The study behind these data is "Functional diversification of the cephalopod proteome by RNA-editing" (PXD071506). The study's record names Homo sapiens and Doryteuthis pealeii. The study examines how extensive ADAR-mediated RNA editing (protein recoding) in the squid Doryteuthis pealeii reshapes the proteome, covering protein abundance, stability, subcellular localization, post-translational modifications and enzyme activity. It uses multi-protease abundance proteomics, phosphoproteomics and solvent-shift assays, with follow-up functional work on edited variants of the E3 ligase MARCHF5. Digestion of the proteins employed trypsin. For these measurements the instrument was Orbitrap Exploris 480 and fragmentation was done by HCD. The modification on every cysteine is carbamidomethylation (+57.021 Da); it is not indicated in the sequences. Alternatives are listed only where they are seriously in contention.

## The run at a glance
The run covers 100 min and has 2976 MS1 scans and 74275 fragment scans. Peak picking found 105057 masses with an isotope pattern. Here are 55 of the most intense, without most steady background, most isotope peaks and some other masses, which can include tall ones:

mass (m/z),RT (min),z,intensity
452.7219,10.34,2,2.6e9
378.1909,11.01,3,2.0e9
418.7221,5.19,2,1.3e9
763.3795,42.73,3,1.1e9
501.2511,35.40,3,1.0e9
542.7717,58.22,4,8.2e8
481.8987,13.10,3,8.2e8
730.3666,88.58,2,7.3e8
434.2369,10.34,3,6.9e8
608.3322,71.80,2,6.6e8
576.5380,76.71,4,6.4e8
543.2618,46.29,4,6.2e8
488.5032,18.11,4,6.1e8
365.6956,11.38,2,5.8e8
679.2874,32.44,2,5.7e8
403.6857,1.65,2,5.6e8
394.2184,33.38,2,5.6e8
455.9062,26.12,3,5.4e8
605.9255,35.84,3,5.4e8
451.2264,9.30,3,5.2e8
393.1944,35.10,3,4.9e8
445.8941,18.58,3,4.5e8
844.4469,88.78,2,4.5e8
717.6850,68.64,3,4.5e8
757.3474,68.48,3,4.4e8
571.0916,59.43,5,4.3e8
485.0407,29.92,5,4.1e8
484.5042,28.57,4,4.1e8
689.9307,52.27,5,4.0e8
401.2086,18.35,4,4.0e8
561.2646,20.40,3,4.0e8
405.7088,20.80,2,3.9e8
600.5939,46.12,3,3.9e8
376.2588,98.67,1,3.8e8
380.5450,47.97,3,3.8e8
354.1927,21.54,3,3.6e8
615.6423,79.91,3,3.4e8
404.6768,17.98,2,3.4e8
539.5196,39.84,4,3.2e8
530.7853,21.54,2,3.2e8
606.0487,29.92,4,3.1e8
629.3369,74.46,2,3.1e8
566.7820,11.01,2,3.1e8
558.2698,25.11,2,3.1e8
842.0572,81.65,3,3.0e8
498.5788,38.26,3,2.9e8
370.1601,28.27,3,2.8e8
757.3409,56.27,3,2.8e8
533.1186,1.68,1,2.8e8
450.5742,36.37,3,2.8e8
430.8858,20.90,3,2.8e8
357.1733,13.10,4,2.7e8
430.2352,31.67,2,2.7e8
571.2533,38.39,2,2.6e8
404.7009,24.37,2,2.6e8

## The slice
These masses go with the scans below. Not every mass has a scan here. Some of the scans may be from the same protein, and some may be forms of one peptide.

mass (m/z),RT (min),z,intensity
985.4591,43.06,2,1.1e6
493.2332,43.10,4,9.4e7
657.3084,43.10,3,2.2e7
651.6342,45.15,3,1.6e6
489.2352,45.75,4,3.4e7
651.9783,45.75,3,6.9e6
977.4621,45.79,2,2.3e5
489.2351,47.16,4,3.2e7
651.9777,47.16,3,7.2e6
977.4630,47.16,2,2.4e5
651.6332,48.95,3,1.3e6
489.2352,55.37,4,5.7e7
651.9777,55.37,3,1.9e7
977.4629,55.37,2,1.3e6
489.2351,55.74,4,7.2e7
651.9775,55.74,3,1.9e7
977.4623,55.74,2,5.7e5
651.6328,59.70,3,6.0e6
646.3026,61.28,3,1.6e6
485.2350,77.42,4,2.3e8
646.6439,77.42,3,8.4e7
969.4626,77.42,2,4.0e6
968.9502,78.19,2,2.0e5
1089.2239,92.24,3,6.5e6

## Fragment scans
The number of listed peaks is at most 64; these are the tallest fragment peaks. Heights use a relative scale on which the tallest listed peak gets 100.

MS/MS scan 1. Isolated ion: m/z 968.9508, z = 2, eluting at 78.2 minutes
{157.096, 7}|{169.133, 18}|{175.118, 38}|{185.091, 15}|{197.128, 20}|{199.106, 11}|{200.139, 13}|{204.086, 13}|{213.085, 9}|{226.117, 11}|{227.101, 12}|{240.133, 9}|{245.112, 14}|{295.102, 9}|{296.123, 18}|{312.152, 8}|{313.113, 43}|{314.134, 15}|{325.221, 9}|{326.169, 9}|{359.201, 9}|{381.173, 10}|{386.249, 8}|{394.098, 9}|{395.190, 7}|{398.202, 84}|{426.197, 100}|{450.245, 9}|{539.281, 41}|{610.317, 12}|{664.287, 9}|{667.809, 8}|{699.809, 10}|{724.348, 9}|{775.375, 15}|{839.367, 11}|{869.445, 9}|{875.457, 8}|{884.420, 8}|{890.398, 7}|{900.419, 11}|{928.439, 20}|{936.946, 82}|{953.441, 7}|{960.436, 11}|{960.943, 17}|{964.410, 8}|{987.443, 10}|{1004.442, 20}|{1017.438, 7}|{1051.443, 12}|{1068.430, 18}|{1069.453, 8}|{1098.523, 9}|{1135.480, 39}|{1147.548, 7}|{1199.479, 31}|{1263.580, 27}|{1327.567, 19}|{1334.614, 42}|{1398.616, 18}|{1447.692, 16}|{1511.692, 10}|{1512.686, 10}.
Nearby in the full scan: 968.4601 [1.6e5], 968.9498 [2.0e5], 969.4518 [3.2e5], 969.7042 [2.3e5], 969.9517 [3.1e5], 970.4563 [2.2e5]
Peak annotations: y1 +R = 175.118; y3 +KM(+15.99) = 450.245; y6 +EME = 839.367; y8 +ND = 1068.430; y9 +M = 1199.479; y10 +K = 1327.567; y10^2 = 664.287; y11 +A = 1398.616; y11^2 = 699.809; y12 +L = 1511.692; b3 +(-17.03)-QSN = 313.113; b4 +I = 426.197; b5 +L = 539.281; b6 +A = 610.317; b8 +KM = 869.445; b10 +ND = 1098.523; y3-CH4SO = 386.249; y6-CH4SO = 775.375; y7-CH4SO = 890.398; y8-CH4SO = 1004.442; y9-CH4SO = 1135.480; y10-CH4SO = 1263.580; y11-CH4SO = 1334.614; y11-CH4SO^2 = 667.809; y12-CH4SO = 1447.692; b3-H2O = 295.102; a4 = 398.202; prec-CH4SO^2 = 936.946; prec-NH3^2 = 960.436; prec-NH3^2 iso1 = 960.943; y12 iso1 = 1512.686
Peptide call: (-17.03)-QSNILAKMNDEMEKM(+15.99)R
Reliability: high
Other possibilities: (-17.03)-QSNILAKMNDEM(+15.99)EKMR [very low]

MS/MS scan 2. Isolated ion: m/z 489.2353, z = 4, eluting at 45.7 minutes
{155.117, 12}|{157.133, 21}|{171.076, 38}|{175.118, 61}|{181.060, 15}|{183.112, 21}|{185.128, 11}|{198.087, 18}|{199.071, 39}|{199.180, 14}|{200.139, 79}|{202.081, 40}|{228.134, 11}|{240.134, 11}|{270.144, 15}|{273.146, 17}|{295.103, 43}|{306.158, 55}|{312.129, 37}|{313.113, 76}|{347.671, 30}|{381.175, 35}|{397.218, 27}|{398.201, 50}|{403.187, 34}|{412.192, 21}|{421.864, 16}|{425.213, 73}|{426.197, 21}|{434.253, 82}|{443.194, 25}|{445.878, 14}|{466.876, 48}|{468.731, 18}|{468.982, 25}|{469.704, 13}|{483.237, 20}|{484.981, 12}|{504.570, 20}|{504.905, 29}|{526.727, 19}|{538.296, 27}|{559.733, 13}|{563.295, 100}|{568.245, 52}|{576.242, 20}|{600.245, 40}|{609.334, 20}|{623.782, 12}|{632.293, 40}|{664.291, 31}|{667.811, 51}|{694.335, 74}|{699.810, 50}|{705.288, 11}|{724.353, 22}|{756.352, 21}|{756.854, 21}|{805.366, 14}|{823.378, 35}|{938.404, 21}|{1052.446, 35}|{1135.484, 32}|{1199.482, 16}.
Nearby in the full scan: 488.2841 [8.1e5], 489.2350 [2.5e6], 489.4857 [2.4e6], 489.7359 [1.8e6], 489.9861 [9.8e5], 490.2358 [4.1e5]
Against scan 1, the neutral mass is about 17.03 Da heavier. Shared peaks include that scan's y1, y9, y10^2 and y11^2.
Peak annotations: y1 +R = 175.118; y2 +M = 306.158; y3 +K = 434.253; y4 +E = 563.295; y5 +M = 694.335; y5^2 = 347.671; y6 +E = 823.378; y6^2 = 412.192; y7 +D = 938.404; y7^2 = 469.704; y8 +N = 1052.446; y8^2 = 526.727; y9 +M(+15.99) = 1199.482; y9^2 = 600.245; y10^2 +K = 664.291; y10^3 = 443.194; y11^2 +A = 699.810; y11^3 = 466.876; y12^2 +L = 756.352; y12^3 = 504.570; y4-H2O^2 = 273.146; y6-H2O = 805.366; y6-H2O^2 = 403.187; y9-CH4SO = 1135.484; y9-CH4SO^2 = 568.245; y10-CH4SO^2 = 632.293; y11-CH4SO^2 = 667.811; y12-CH4SO^2 = 724.353; b2-H2O = 198.087; b2-NH3 = 199.071; b3-H2O = 312.129; b3-NH3 = 313.113; b4-H2O = 425.213; b4-NH3 = 426.197; b5-H2O = 538.296; b6-H2O = 609.334; prec-NH3^4 = 484.981; int. LA-CO = 157.133; int. LA = 185.128; int. AK = 200.139; int. SN = 202.081; int. NI = 228.134; y12^3 iso1 = 504.905; y12^2 iso1 = 756.854
Peptide call: QSNILAKM(+15.99)NDEMEKMR
Reliability: very high

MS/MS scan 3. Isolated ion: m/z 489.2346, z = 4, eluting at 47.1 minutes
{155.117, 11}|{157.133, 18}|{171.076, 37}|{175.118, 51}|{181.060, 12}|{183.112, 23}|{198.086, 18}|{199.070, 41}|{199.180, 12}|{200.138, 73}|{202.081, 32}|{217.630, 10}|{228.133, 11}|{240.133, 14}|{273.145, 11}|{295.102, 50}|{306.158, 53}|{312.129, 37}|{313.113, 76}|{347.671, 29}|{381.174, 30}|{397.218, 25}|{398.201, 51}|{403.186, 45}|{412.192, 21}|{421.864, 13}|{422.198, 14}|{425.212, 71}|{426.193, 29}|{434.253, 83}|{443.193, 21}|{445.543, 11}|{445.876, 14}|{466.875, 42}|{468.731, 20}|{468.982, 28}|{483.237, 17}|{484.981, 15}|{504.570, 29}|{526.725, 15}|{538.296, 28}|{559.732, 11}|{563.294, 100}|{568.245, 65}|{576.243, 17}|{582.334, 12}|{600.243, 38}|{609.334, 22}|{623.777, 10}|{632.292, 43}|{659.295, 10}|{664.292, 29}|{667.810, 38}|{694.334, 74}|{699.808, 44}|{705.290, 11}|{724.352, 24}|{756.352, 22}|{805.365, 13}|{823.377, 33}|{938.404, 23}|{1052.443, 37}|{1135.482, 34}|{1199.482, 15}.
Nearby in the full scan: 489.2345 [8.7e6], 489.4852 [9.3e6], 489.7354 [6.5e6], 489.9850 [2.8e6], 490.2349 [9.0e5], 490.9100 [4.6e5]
Same precursor as scan 2. The peaks in common include scan 2's y9, y9^2, y10^2, y10^3, y11^2, y11^3, y12^2 and y12^3.
Peak annotations: y1 +R = 175.118; y2 +M = 306.158; y3 +K = 434.253; y3^2 = 217.630; y4 +E = 563.294; y5 +M = 694.334; y5^2 = 347.671; y6 +E = 823.377; y6^2 = 412.192; y7 +D = 938.404; y8 +N = 1052.443; y8^2 = 526.725; y9 +M(+15.99) = 1199.482; y9^2 = 600.243; y10^2 +K = 664.292; y10^3 = 443.193; y11^2 +A = 699.808; y11^3 = 466.875; y12^2 +L = 756.352; y12^3 = 504.570; y4-H2O^2 = 273.145; y6-H2O = 805.365; y6-H2O^2 = 403.186; y9-CH4SO = 1135.482; y9-CH4SO^2 = 568.245; y10-CH4SO^2 = 632.292; y11-CH4SO^2 = 667.810; y12-CH4SO^2 = 724.352; b2-H2O = 198.086; b2-NH3 = 199.070; b3-H2O = 312.129; b3-NH3 = 313.113; b4-H2O = 425.212; b4-NH3 = 426.193; b5-H2O = 538.296; b6-H2O = 609.334; prec-NH3^4 = 484.981; int. AK = 200.138; int. SN = 202.081; int. NI = 228.133
Peptide call: QSNILAKM(+15.99)NDEMEKMR
Reliability: very high

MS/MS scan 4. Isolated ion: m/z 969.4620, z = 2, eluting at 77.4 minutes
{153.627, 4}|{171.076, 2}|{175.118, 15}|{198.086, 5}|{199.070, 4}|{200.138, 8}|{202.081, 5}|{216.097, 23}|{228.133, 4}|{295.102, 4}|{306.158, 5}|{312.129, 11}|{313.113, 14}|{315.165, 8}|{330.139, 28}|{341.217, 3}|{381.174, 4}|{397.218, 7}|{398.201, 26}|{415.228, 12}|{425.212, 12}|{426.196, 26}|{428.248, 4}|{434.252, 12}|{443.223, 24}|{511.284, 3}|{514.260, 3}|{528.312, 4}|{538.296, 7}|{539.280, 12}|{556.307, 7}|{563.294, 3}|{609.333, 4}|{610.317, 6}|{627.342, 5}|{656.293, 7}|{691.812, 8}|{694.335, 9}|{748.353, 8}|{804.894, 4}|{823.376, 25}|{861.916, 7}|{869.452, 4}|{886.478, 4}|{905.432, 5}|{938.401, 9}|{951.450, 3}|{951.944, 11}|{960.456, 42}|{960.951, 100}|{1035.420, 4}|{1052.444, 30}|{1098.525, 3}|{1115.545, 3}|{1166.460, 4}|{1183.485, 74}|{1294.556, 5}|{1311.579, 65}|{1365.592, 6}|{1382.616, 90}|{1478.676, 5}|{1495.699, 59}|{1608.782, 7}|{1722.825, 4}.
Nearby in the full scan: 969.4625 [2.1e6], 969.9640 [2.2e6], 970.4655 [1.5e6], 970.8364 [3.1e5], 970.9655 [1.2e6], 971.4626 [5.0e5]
Relative to scan 3, this peptide measures about 16.00 Da lighter. The peaks in common include that scan's y1, y2, y3, y4, y5, y6, y7 and y8. Moved by the same mass, divided by the ion's charge: that scan's y9 to 1183.485, y10^2 to 656.293, y11^2 to 691.812, y12^2 to 748.353.
Peak annotations: y1 +R = 175.118; y2 +M = 306.158; y3 +K = 434.252; y4 +E = 563.294; y5 +M = 694.335; y6 +E = 823.376; y7 +D = 938.401; y8 +N = 1052.444; y9 +M = 1183.485; y10 +K = 1311.579; y10^2 = 656.293; y11 +A = 1382.616; y11^2 = 691.812; y12 +L = 1495.699; y12^2 = 748.353; y13 +I = 1608.782; y13^2 = 804.894; y14 +N = 1722.825; y14^2 = 861.916; y15^2 +S = 905.432; b2 +QS = 216.097; b3 +N = 330.139; b4 +I = 443.223; b5 +L = 556.307; b6 +A = 627.342; b8 +KM = 886.478; b10 +ND = 1115.545; y8-NH3 = 1035.420; y9-NH3 = 1166.460; y10-NH3 = 1294.556; y11-NH3 = 1365.592; y12-NH3 = 1478.676; b2-H2O = 198.086; b2-NH3 = 199.070; b3-H2O = 312.129; b3-NH3 = 313.113; b4-H2O = 425.212; b4-NH3 = 426.196; b5-H2O = 538.296; b5-NH3 = 539.280; b6-H2O = 609.333; b6-NH3 = 610.317; b8-NH3 = 869.452; b10-NH3 = 1098.525; a4 = 415.228; a5 = 528.312; prec-H2O^2 = 960.456; prec-NH3^2 = 960.951; int. AK = 200.138; int. SN = 202.081; int. NI = 228.133; int. SNI = 315.165; int. NIL = 341.217; int. SNIL = 428.248
Peptide call: QSNILAKMNDEMEKMR
Reliability: very high

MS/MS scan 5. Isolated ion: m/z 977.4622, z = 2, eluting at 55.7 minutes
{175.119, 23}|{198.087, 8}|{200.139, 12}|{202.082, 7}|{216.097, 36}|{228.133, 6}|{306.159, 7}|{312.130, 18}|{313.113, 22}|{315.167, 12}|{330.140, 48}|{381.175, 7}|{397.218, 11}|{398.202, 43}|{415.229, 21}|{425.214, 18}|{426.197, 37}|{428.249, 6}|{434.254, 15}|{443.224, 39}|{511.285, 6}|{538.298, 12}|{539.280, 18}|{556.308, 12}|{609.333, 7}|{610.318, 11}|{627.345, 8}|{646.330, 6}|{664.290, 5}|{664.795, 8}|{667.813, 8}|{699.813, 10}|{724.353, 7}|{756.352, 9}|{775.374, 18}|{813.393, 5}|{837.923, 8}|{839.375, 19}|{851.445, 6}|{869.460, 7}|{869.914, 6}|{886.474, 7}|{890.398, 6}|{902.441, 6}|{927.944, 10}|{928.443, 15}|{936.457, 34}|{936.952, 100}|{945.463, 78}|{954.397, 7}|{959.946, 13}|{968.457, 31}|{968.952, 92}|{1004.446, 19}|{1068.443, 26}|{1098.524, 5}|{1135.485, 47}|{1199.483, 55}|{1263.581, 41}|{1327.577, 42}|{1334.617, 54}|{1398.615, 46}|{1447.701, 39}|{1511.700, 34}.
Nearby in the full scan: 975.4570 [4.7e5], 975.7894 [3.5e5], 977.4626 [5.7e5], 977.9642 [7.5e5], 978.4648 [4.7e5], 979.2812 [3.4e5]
The same neutral mass as scan 3, in a different charge state, but 9 min later. A modification may sit on another residue here, which would move the fragments between the two sites. Recurring here: that scan's y1, y2, y3, y9, y10^2, y11^2 and y12^2.
Peak annotations: y1 +R = 175.119; y2 +M = 306.159; y3 +K = 434.254; y6 +EM(+15.99)E = 839.375; y7 +D = 954.397; y8 +N = 1068.443; y9 +M = 1199.483; y10 +K = 1327.577; y10^2 = 664.290; y11 +A = 1398.615; y11^2 = 699.813; y12 +L = 1511.700; y12^2 = 756.352; y14^2 +NI = 869.914; b2 +QS = 216.097; b3 +N = 330.140; b4 +I = 443.224; b5 +L = 556.308; b6 +A = 627.345; b8 +KM = 886.474; b15^2 = 890.398; y5-CH4SO = 646.330; y6-CH4SO = 775.374; y8-CH4SO = 1004.446; y9-CH4SO = 1135.485; y10-CH4SO = 1263.581; y11-CH4SO = 1334.617; y11-CH4SO^2 = 667.813; y12-CH4SO = 1447.701; y12-CH4SO^2 = 724.353; y14-CH4SO^2 = 837.923; b2-H2O = 198.087; b3-H2O = 312.130; b3-NH3 = 313.113; b4-H2O = 425.214; b4-NH3 = 426.197; b5-H2O = 538.298; b5-NH3 = 539.280; b6-H2O = 609.333; b6-NH3 = 610.318; b8-NH3 = 869.460; b10-NH3 = 1098.524; a4 = 415.229; prec-CH4SO^2 = 945.463; prec-H2O^2 = 968.457; prec-NH3^2 = 968.952; int. AK = 200.139; int. SN = 202.082; int. NI = 228.133; int. SNI = 315.167; int. SNIL = 428.249; y10^2 iso1 = 664.795
Peptide call: QSNILAKMNDEM(+15.99)EKMR
Reliability: very high

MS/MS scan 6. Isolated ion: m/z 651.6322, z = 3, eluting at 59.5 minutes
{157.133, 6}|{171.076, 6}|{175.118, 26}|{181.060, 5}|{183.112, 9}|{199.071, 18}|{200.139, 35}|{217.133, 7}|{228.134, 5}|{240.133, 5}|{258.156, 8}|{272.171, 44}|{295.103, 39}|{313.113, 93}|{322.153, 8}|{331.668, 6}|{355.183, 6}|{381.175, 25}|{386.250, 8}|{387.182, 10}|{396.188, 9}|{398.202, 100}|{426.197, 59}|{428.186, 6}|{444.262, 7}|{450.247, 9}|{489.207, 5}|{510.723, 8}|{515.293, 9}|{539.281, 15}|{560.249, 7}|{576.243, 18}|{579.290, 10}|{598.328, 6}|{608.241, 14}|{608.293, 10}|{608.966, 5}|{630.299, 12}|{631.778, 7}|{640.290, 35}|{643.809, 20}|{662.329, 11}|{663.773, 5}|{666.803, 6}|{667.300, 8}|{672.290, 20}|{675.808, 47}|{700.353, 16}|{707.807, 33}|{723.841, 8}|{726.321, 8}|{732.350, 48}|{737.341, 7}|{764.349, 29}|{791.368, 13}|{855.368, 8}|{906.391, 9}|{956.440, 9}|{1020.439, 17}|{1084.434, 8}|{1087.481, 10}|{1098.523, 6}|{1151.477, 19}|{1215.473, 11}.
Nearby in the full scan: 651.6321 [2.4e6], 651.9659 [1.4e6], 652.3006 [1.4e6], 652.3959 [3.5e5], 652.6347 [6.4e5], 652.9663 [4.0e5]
Compared with scan 1, this peptide measures about 15.99 Da heavier. Recurring here: scan 1's b3, b4, b5, b10, y1 and y3. Moved by the same mass, divided by the ion's charge: scan 1's y6 to 855.368, y8 to 1084.434, y9 to 1215.473, y10^2 to 672.290, y11^2 to 707.807.
Peak annotations: y1 +R = 175.118; y2 +M(+15.99) = 322.153; y3 +K = 450.247; y4 +E = 579.290; y5 +M(+15.99) = 726.321; y6 +E = 855.368; y6^2 = 428.186; y8 +ND = 1084.434; y9 +M = 1215.473; y9^2 = 608.241; y10^2 +K = 672.290; y11^2 +A = 707.807; y12^2 +L = 764.349; b2 +(-17.03)-QS = 199.071; b3 +N = 313.113; b4 +I = 426.197; b5 +L = 539.281; b10 = 1098.523; y2-CH4SO = 258.156; y3-CH4SO = 386.250; y4-CH4SO = 515.293; y5-CH4SO = 662.329; y6-CH4SO = 791.368; y6-CH4SO^2 = 396.188; y7-CH4SO = 906.391; y8-CH4SO = 1020.439; y9-CH4SO = 1151.477; y9-CH4SO^2 = 576.243; y10-CH4SO^2 = 640.290; y10-NH3^2 = 663.773; y11-CH4SO^2 = 675.808; y12-CH4SO^2 = 732.350; b2-H2O = 181.060; b3-H2O = 295.103; a2 = 171.076; a4 = 398.202; prec-CH4SO^3 = 630.299; int. LAKM = 444.262
Peptide call: (-17.03)-QSNILAKMNDEM(+15.99)EKM(+15.99)R
Reliability: very high

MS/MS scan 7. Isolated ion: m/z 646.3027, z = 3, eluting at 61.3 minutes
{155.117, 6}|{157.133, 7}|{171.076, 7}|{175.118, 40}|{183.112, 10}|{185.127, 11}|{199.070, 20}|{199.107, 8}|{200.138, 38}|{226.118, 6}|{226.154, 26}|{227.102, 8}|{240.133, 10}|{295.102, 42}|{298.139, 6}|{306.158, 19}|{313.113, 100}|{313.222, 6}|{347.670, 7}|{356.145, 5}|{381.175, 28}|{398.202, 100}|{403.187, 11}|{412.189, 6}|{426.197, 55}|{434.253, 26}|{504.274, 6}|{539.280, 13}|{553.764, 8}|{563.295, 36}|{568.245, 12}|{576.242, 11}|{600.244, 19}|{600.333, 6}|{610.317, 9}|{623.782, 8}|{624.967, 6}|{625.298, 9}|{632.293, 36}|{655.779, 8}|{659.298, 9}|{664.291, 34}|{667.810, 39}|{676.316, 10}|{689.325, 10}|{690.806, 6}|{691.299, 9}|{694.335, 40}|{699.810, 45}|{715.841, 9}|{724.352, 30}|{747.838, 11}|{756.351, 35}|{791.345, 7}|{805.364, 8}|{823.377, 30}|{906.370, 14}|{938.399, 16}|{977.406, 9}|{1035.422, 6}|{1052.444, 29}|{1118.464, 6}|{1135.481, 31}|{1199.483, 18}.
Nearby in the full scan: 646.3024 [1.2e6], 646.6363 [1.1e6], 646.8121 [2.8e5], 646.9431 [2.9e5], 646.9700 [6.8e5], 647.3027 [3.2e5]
Same neutral mass as scan 1, at another charge, but 17 min earlier. A modification may sit on another residue here, which would move the fragments between the two sites. Shared peaks include scan 1's b3, b4, b5, b6, y1, y9, y10^2 and y11^2.
Peak annotations: y1 +R = 175.118; y2 +M = 306.158; y3 +K = 434.253; y4 +E = 563.295; y5 +M = 694.335; y5^2 = 347.670; y6 +E = 823.377; y6^2 = 412.189; y7 +D = 938.399; y8 +N = 1052.444; y9 +M(+15.99) = 1199.483; y9^2 = 600.244; y10^2 +K = 664.291; y11^2 +A = 699.810; y12^2 +L = 756.351; b2 +(-17.03)-QS = 199.070; b3 +N = 313.113; b4 +I = 426.197; b5 +L = 539.280; b6 +A = 610.317; y6-H2O = 805.364; y6-H2O^2 = 403.187; y8-NH3 = 1035.422; y9-CH4SO = 1135.481; y9-CH4SO^2 = 568.245; y10-CH4SO^2 = 632.293; y10-NH3^2 = 655.779; y11-CH4SO^2 = 667.810; y11-H2O^2 = 690.806; y11-NH3^2 = 691.299; y12-CH4SO^2 = 724.352; y12-NH3^2 = 747.838; b3-H2O = 295.102; a2 = 171.076; a4 = 398.202; prec-CH4SO^3 = 624.967; int. LA-CO = 157.133; int. LA = 185.127; int. AK = 200.138; int. LAK = 313.222; prec-CH4SO^3 iso1 = 625.298
Peptide call: (-17.03)-QSNILAKM(+15.99)NDEMEKMR
Reliability: very high

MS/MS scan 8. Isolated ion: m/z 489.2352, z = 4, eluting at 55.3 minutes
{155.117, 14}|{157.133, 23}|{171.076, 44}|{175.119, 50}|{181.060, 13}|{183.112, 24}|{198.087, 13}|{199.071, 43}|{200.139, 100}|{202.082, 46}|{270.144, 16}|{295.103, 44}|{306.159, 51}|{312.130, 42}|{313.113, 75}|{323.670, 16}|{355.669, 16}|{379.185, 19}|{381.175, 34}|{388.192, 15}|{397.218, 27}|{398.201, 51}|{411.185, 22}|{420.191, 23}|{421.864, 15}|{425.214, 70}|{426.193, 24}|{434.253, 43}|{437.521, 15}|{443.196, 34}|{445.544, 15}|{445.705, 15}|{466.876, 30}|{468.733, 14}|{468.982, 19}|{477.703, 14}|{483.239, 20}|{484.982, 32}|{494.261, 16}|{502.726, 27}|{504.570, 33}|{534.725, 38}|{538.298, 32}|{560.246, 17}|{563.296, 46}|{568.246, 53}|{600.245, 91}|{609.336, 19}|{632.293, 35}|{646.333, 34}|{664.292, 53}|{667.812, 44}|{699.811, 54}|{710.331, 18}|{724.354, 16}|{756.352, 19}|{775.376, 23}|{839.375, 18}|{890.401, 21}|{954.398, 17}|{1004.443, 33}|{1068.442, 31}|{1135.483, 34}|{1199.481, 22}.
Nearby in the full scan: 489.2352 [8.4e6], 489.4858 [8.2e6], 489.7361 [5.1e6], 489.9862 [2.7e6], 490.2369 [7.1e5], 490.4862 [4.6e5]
Same precursor as scan 2, but 10 min later. A modification may sit on another residue here, which would move the fragments between the two sites. The peaks in common include scan 2's y9, y9^2, y10^2, y10^3, y11^2, y11^3, y12^2 and y12^3.
Peak annotations: y1 +R = 175.119; y2 +M = 306.159; y3 +K = 434.253; y4 +E = 563.296; y5 +M(+15.99) = 710.331; y5^2 = 355.669; y6 +E = 839.375; y6^2 = 420.191; y7 +D = 954.398; y7^2 = 477.703; y8 +N = 1068.442; y8^2 = 534.725; y9 +M = 1199.481; y9^2 = 600.245; y10^2 +K = 664.292; y10^3 = 443.196; y11^2 +A = 699.811; y11^3 = 466.876; y12^2 +L = 756.352; y12^3 = 504.570; b15^2 = 890.401; y5-CH4SO = 646.333; y5-CH4SO^2 = 323.670; y6-CH4SO = 775.376; y6-CH4SO^2 = 388.192; y6-H2O^2 = 411.185; y7-CH4SO^2 = 445.705; y8-CH4SO = 1004.443; y8-CH4SO^2 = 502.726; y9-CH4SO = 1135.483; y9-CH4SO^2 = 568.246; y10-CH4SO^2 = 632.293; y11-CH4SO^2 = 667.812; y12-CH4SO^2 = 724.354; b2-H2O = 198.087; b2-NH3 = 199.071; b3-H2O = 312.130; b3-NH3 = 313.113; b4-H2O = 425.214; b4-NH3 = 426.193; b5-H2O = 538.298; b6-H2O = 609.336; prec-NH3^4 = 484.982; int. AK = 200.139; int. SN = 202.082
Peptide call: QSNILAKMNDEM(+15.99)EKMR
Reliability: very high

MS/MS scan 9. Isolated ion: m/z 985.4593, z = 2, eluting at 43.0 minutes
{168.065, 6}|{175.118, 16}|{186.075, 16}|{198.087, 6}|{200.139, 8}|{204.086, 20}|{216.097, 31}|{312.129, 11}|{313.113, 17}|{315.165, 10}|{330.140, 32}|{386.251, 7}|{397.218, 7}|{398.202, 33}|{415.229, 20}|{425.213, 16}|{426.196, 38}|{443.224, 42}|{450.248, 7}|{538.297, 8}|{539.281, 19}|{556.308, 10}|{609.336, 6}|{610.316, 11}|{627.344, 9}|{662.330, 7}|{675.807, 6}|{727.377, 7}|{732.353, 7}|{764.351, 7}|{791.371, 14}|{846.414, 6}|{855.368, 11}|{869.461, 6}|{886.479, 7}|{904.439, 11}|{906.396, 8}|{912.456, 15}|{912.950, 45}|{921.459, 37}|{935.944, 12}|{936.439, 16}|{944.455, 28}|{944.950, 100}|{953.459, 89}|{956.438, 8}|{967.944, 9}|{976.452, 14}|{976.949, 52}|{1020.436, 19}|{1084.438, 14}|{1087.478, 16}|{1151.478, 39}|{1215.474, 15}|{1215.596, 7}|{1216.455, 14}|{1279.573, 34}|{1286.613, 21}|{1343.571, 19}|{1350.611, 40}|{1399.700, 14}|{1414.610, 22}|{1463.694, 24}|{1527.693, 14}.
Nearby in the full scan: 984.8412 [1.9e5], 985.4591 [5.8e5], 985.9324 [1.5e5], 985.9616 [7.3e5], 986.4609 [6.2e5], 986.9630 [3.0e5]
Relative to scan 2, this peptide measures about 15.99 Da heavier. The peaks in common include that scan's y1. Moved by the same mass, divided by the ion's charge: that scan's y3 to 450.248, y9 to 1215.474, y12^2 to 764.351.
Peak annotations: y1 +R = 175.118; y3 +KM(+15.99) = 450.248; y6 +EM(+15.99)E = 855.368; y8 +ND = 1084.438; y9 +M = 1215.474; y10 +K = 1343.571; y11 +A = 1414.610; y12 +L = 1527.693; y12^2 = 764.351; b2 +QS = 216.097; b3 +N = 330.140; b4 +I = 443.224; b5 +L = 556.308; b6 +A = 627.344; b8 +KM = 886.479; y3-CH4SO = 386.251; y5-CH4SO = 662.330; y6-CH4SO = 791.371; y7-CH4SO = 906.396; y8-CH4SO = 1020.436; y9-CH4SO = 1151.478; y10-CH4SO = 1279.573; y11-CH4SO = 1350.611; y12-CH4SO = 1463.694; y12-CH4SO^2 = 732.353; b2-H2O = 198.087; b3-H2O = 312.129; b3-NH3 = 313.113; b4-H2O = 425.213; b4-NH3 = 426.196; b5-H2O = 538.297; b5-NH3 = 539.281; b6-H2O = 609.336; b6-NH3 = 610.316; b8-NH3 = 869.461; a4 = 415.229; prec-CH4SO^2 = 953.459; prec-H2O^2 = 976.452; prec-NH3^2 = 976.949; int. SNI = 315.165
Peptide call: QSNILAKMNDEM(+15.99)EKM(+15.99)R
Reliability: very high

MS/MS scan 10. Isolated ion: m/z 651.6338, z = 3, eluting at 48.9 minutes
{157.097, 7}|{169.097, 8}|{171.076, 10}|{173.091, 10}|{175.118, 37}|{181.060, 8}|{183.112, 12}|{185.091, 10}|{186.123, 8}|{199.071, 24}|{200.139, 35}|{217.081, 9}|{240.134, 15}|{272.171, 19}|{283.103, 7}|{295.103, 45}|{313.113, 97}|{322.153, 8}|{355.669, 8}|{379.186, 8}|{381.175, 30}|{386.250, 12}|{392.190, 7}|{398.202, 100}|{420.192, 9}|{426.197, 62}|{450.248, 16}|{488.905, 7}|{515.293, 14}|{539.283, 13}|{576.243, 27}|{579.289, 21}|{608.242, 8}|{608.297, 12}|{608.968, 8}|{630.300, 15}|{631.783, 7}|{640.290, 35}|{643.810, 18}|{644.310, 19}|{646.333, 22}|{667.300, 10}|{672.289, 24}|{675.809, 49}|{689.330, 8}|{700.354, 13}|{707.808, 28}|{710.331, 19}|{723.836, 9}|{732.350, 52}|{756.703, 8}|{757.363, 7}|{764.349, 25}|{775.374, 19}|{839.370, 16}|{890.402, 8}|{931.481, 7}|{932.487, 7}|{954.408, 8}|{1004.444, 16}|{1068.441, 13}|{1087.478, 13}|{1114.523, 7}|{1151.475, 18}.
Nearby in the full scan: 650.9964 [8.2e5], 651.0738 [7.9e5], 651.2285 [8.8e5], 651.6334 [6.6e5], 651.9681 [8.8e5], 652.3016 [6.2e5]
Same precursor as scan 6, but 11 min earlier. A modification may sit on another residue here, which would move the fragments between the two sites. Shared peaks include that scan's y1, y2, y3, y4, y9^2, y10^2, y11^2 and y12^2.
Peak annotations: y1 +R = 175.118; y2 +M(+15.99) = 322.153; y3 +K = 450.248; y4 +E = 579.289; y5 +M = 710.331; y5^2 = 355.669; y6 +E = 839.370; y6^2 = 420.192; y7 +D = 954.408; y8 +N = 1068.441; y9^2 +M(+15.99) = 608.242; y10^2 +K = 672.289; y11^2 +A = 707.808; y12^2 +L = 764.349; b2 +(-17.03)-QS = 199.071; b3 +N = 313.113; b4 +I = 426.197; b5 +L = 539.283; b10 = 1114.523; y3-CH4SO = 386.250; y4-CH4SO = 515.293; y5-CH4SO = 646.333; y6-CH4SO = 775.374; y7-CH4SO = 890.402; y8-CH4SO = 1004.444; y9-CH4SO = 1151.475; y9-CH4SO^2 = 576.243; y10-CH4SO^2 = 640.290; y11-CH4SO^2 = 675.809; y12-CH4SO^2 = 732.350; b2-H2O = 181.060; b3-H2O = 295.103; a2 = 171.076; a4 = 398.202; prec-CH4SO^3 = 630.300; int. AK = 200.139
Peptide call: (-17.03)-QSNILAKM(+15.99)NDEMEKM(+15.99)R
Reliability: very high

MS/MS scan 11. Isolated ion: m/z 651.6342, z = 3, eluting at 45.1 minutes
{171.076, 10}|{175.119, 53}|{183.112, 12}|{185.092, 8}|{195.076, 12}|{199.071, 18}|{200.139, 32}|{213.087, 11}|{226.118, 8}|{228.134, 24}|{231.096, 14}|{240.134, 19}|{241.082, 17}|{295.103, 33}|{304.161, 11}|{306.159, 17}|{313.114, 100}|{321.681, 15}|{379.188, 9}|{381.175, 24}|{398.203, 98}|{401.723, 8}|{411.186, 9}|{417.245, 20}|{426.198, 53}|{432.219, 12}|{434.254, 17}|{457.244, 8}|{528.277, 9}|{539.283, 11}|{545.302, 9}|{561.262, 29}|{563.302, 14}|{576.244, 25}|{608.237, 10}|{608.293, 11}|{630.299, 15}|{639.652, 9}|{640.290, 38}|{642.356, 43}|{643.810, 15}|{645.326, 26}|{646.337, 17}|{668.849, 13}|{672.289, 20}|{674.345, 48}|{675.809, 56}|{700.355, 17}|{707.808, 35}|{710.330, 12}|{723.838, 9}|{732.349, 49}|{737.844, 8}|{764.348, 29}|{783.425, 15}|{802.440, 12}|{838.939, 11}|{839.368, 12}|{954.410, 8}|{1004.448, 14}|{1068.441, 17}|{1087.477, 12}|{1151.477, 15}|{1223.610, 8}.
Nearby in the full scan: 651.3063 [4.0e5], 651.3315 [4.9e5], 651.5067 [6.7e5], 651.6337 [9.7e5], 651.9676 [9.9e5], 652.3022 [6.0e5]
The same precursor as scan 10, but 4 min earlier. A modification may sit on another residue here, which would move the fragments between the two sites. Recurring here: scan 10's y5, y6, y7, y8, y9^2, y10^2, y11^2 and y12^2.
Peak annotations: y1 +R = 175.119; y2 +M = 306.159; y3 +K = 434.254; y4 +E = 563.302; y5 +M(+15.99) = 710.330; y6 +E = 839.368; y7 +D = 954.410; y8 +N = 1068.441; y9^2 +M(+15.99) = 608.237; y10^2 +K = 672.289; y11^2 +A = 707.808; y12^2 +L = 764.348; b2 +(-17.03)-QS = 199.071; b3 +N = 313.114; b4 +I = 426.198; b5 +L = 539.283; y5-CH4SO = 646.337; y6-H2O^2 = 411.186; y8-CH4SO = 1004.448; y9-CH4SO = 1151.477; y9-CH4SO^2 = 576.244; y10-CH4SO^2 = 640.290; y11-CH4SO^2 = 675.809; y12-CH4SO^2 = 732.349; b3-H2O = 295.103; a2 = 171.076; a4 = 398.203; prec-CH4SO^3 = 630.299
Peptide call: (-17.03)-QSNILAKM(+15.99)NDEM(+15.99)EKMR
Reliability: very high

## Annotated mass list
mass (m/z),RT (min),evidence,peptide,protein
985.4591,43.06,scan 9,QSNILAKMNDEM(+15.99)EKM(+15.99)R,70 kDa neurofilament protein (Q01241)
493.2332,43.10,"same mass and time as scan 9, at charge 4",QSNILAKMNDEM(+15.99)EKM(+15.99)R,70 kDa neurofilament protein (Q01241)
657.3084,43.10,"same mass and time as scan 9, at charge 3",QSNILAKMNDEM(+15.99)EKM(+15.99)R,70 kDa neurofilament protein (Q01241)
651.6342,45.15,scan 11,(-17.03)-QSNILAKM(+15.99)NDEM(+15.99)EKMR,70 kDa neurofilament protein (Q01241)
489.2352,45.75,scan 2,QSNILAKM(+15.99)NDEMEKMR,70 kDa neurofilament protein (Q01241)
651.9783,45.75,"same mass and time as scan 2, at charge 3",QSNILAKM(+15.99)NDEMEKMR,70 kDa neurofilament protein (Q01241)
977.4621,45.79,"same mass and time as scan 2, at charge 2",QSNILAKM(+15.99)NDEMEKMR,70 kDa neurofilament protein (Q01241)
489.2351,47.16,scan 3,QSNILAKM(+15.99)NDEMEKMR,70 kDa neurofilament protein (Q01241)
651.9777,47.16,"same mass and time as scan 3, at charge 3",QSNILAKM(+15.99)NDEMEKMR,70 kDa neurofilament protein (Q01241)
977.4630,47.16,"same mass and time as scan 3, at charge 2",QSNILAKM(+15.99)NDEMEKMR,70 kDa neurofilament protein (Q01241)
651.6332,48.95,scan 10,(-17.03)-QSNILAKM(+15.99)NDEMEKM(+15.99)R,70 kDa neurofilament protein (Q01241)
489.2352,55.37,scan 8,QSNILAKMNDEM(+15.99)EKMR,70 kDa neurofilament protein (Q01241)
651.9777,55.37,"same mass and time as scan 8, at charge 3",QSNILAKMNDEM(+15.99)EKMR,70 kDa neurofilament protein (Q01241)
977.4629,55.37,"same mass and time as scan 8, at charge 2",QSNILAKMNDEM(+15.99)EKMR,70 kDa neurofilament protein (Q01241)
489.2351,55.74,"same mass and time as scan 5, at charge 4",QSNILAKMNDEM(+15.99)EKMR,70 kDa neurofilament protein (Q01241)
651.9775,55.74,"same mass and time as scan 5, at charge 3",QSNILAKMNDEM(+15.99)EKMR,70 kDa neurofilament protein (Q01241)
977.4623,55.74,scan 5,QSNILAKMNDEM(+15.99)EKMR,70 kDa neurofilament protein (Q01241)
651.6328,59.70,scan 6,(-17.03)-QSNILAKMNDEM(+15.99)EKM(+15.99)R,70 kDa neurofilament protein (Q01241)
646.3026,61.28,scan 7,(-17.03)-QSNILAKM(+15.99)NDEMEKMR,70 kDa neurofilament protein (Q01241)
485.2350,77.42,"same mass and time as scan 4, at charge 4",QSNILAKMNDEMEKMR,70 kDa neurofilament protein (Q01241)
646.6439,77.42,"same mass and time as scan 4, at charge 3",QSNILAKMNDEMEKMR,70 kDa neurofilament protein (Q01241)
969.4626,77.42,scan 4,QSNILAKMNDEMEKMR,70 kDa neurofilament protein (Q01241)
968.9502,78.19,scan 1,(-17.03)-QSNILAKMNDEMEKM(+15.99)R (site uncertain),70 kDa neurofilament protein (Q01241)
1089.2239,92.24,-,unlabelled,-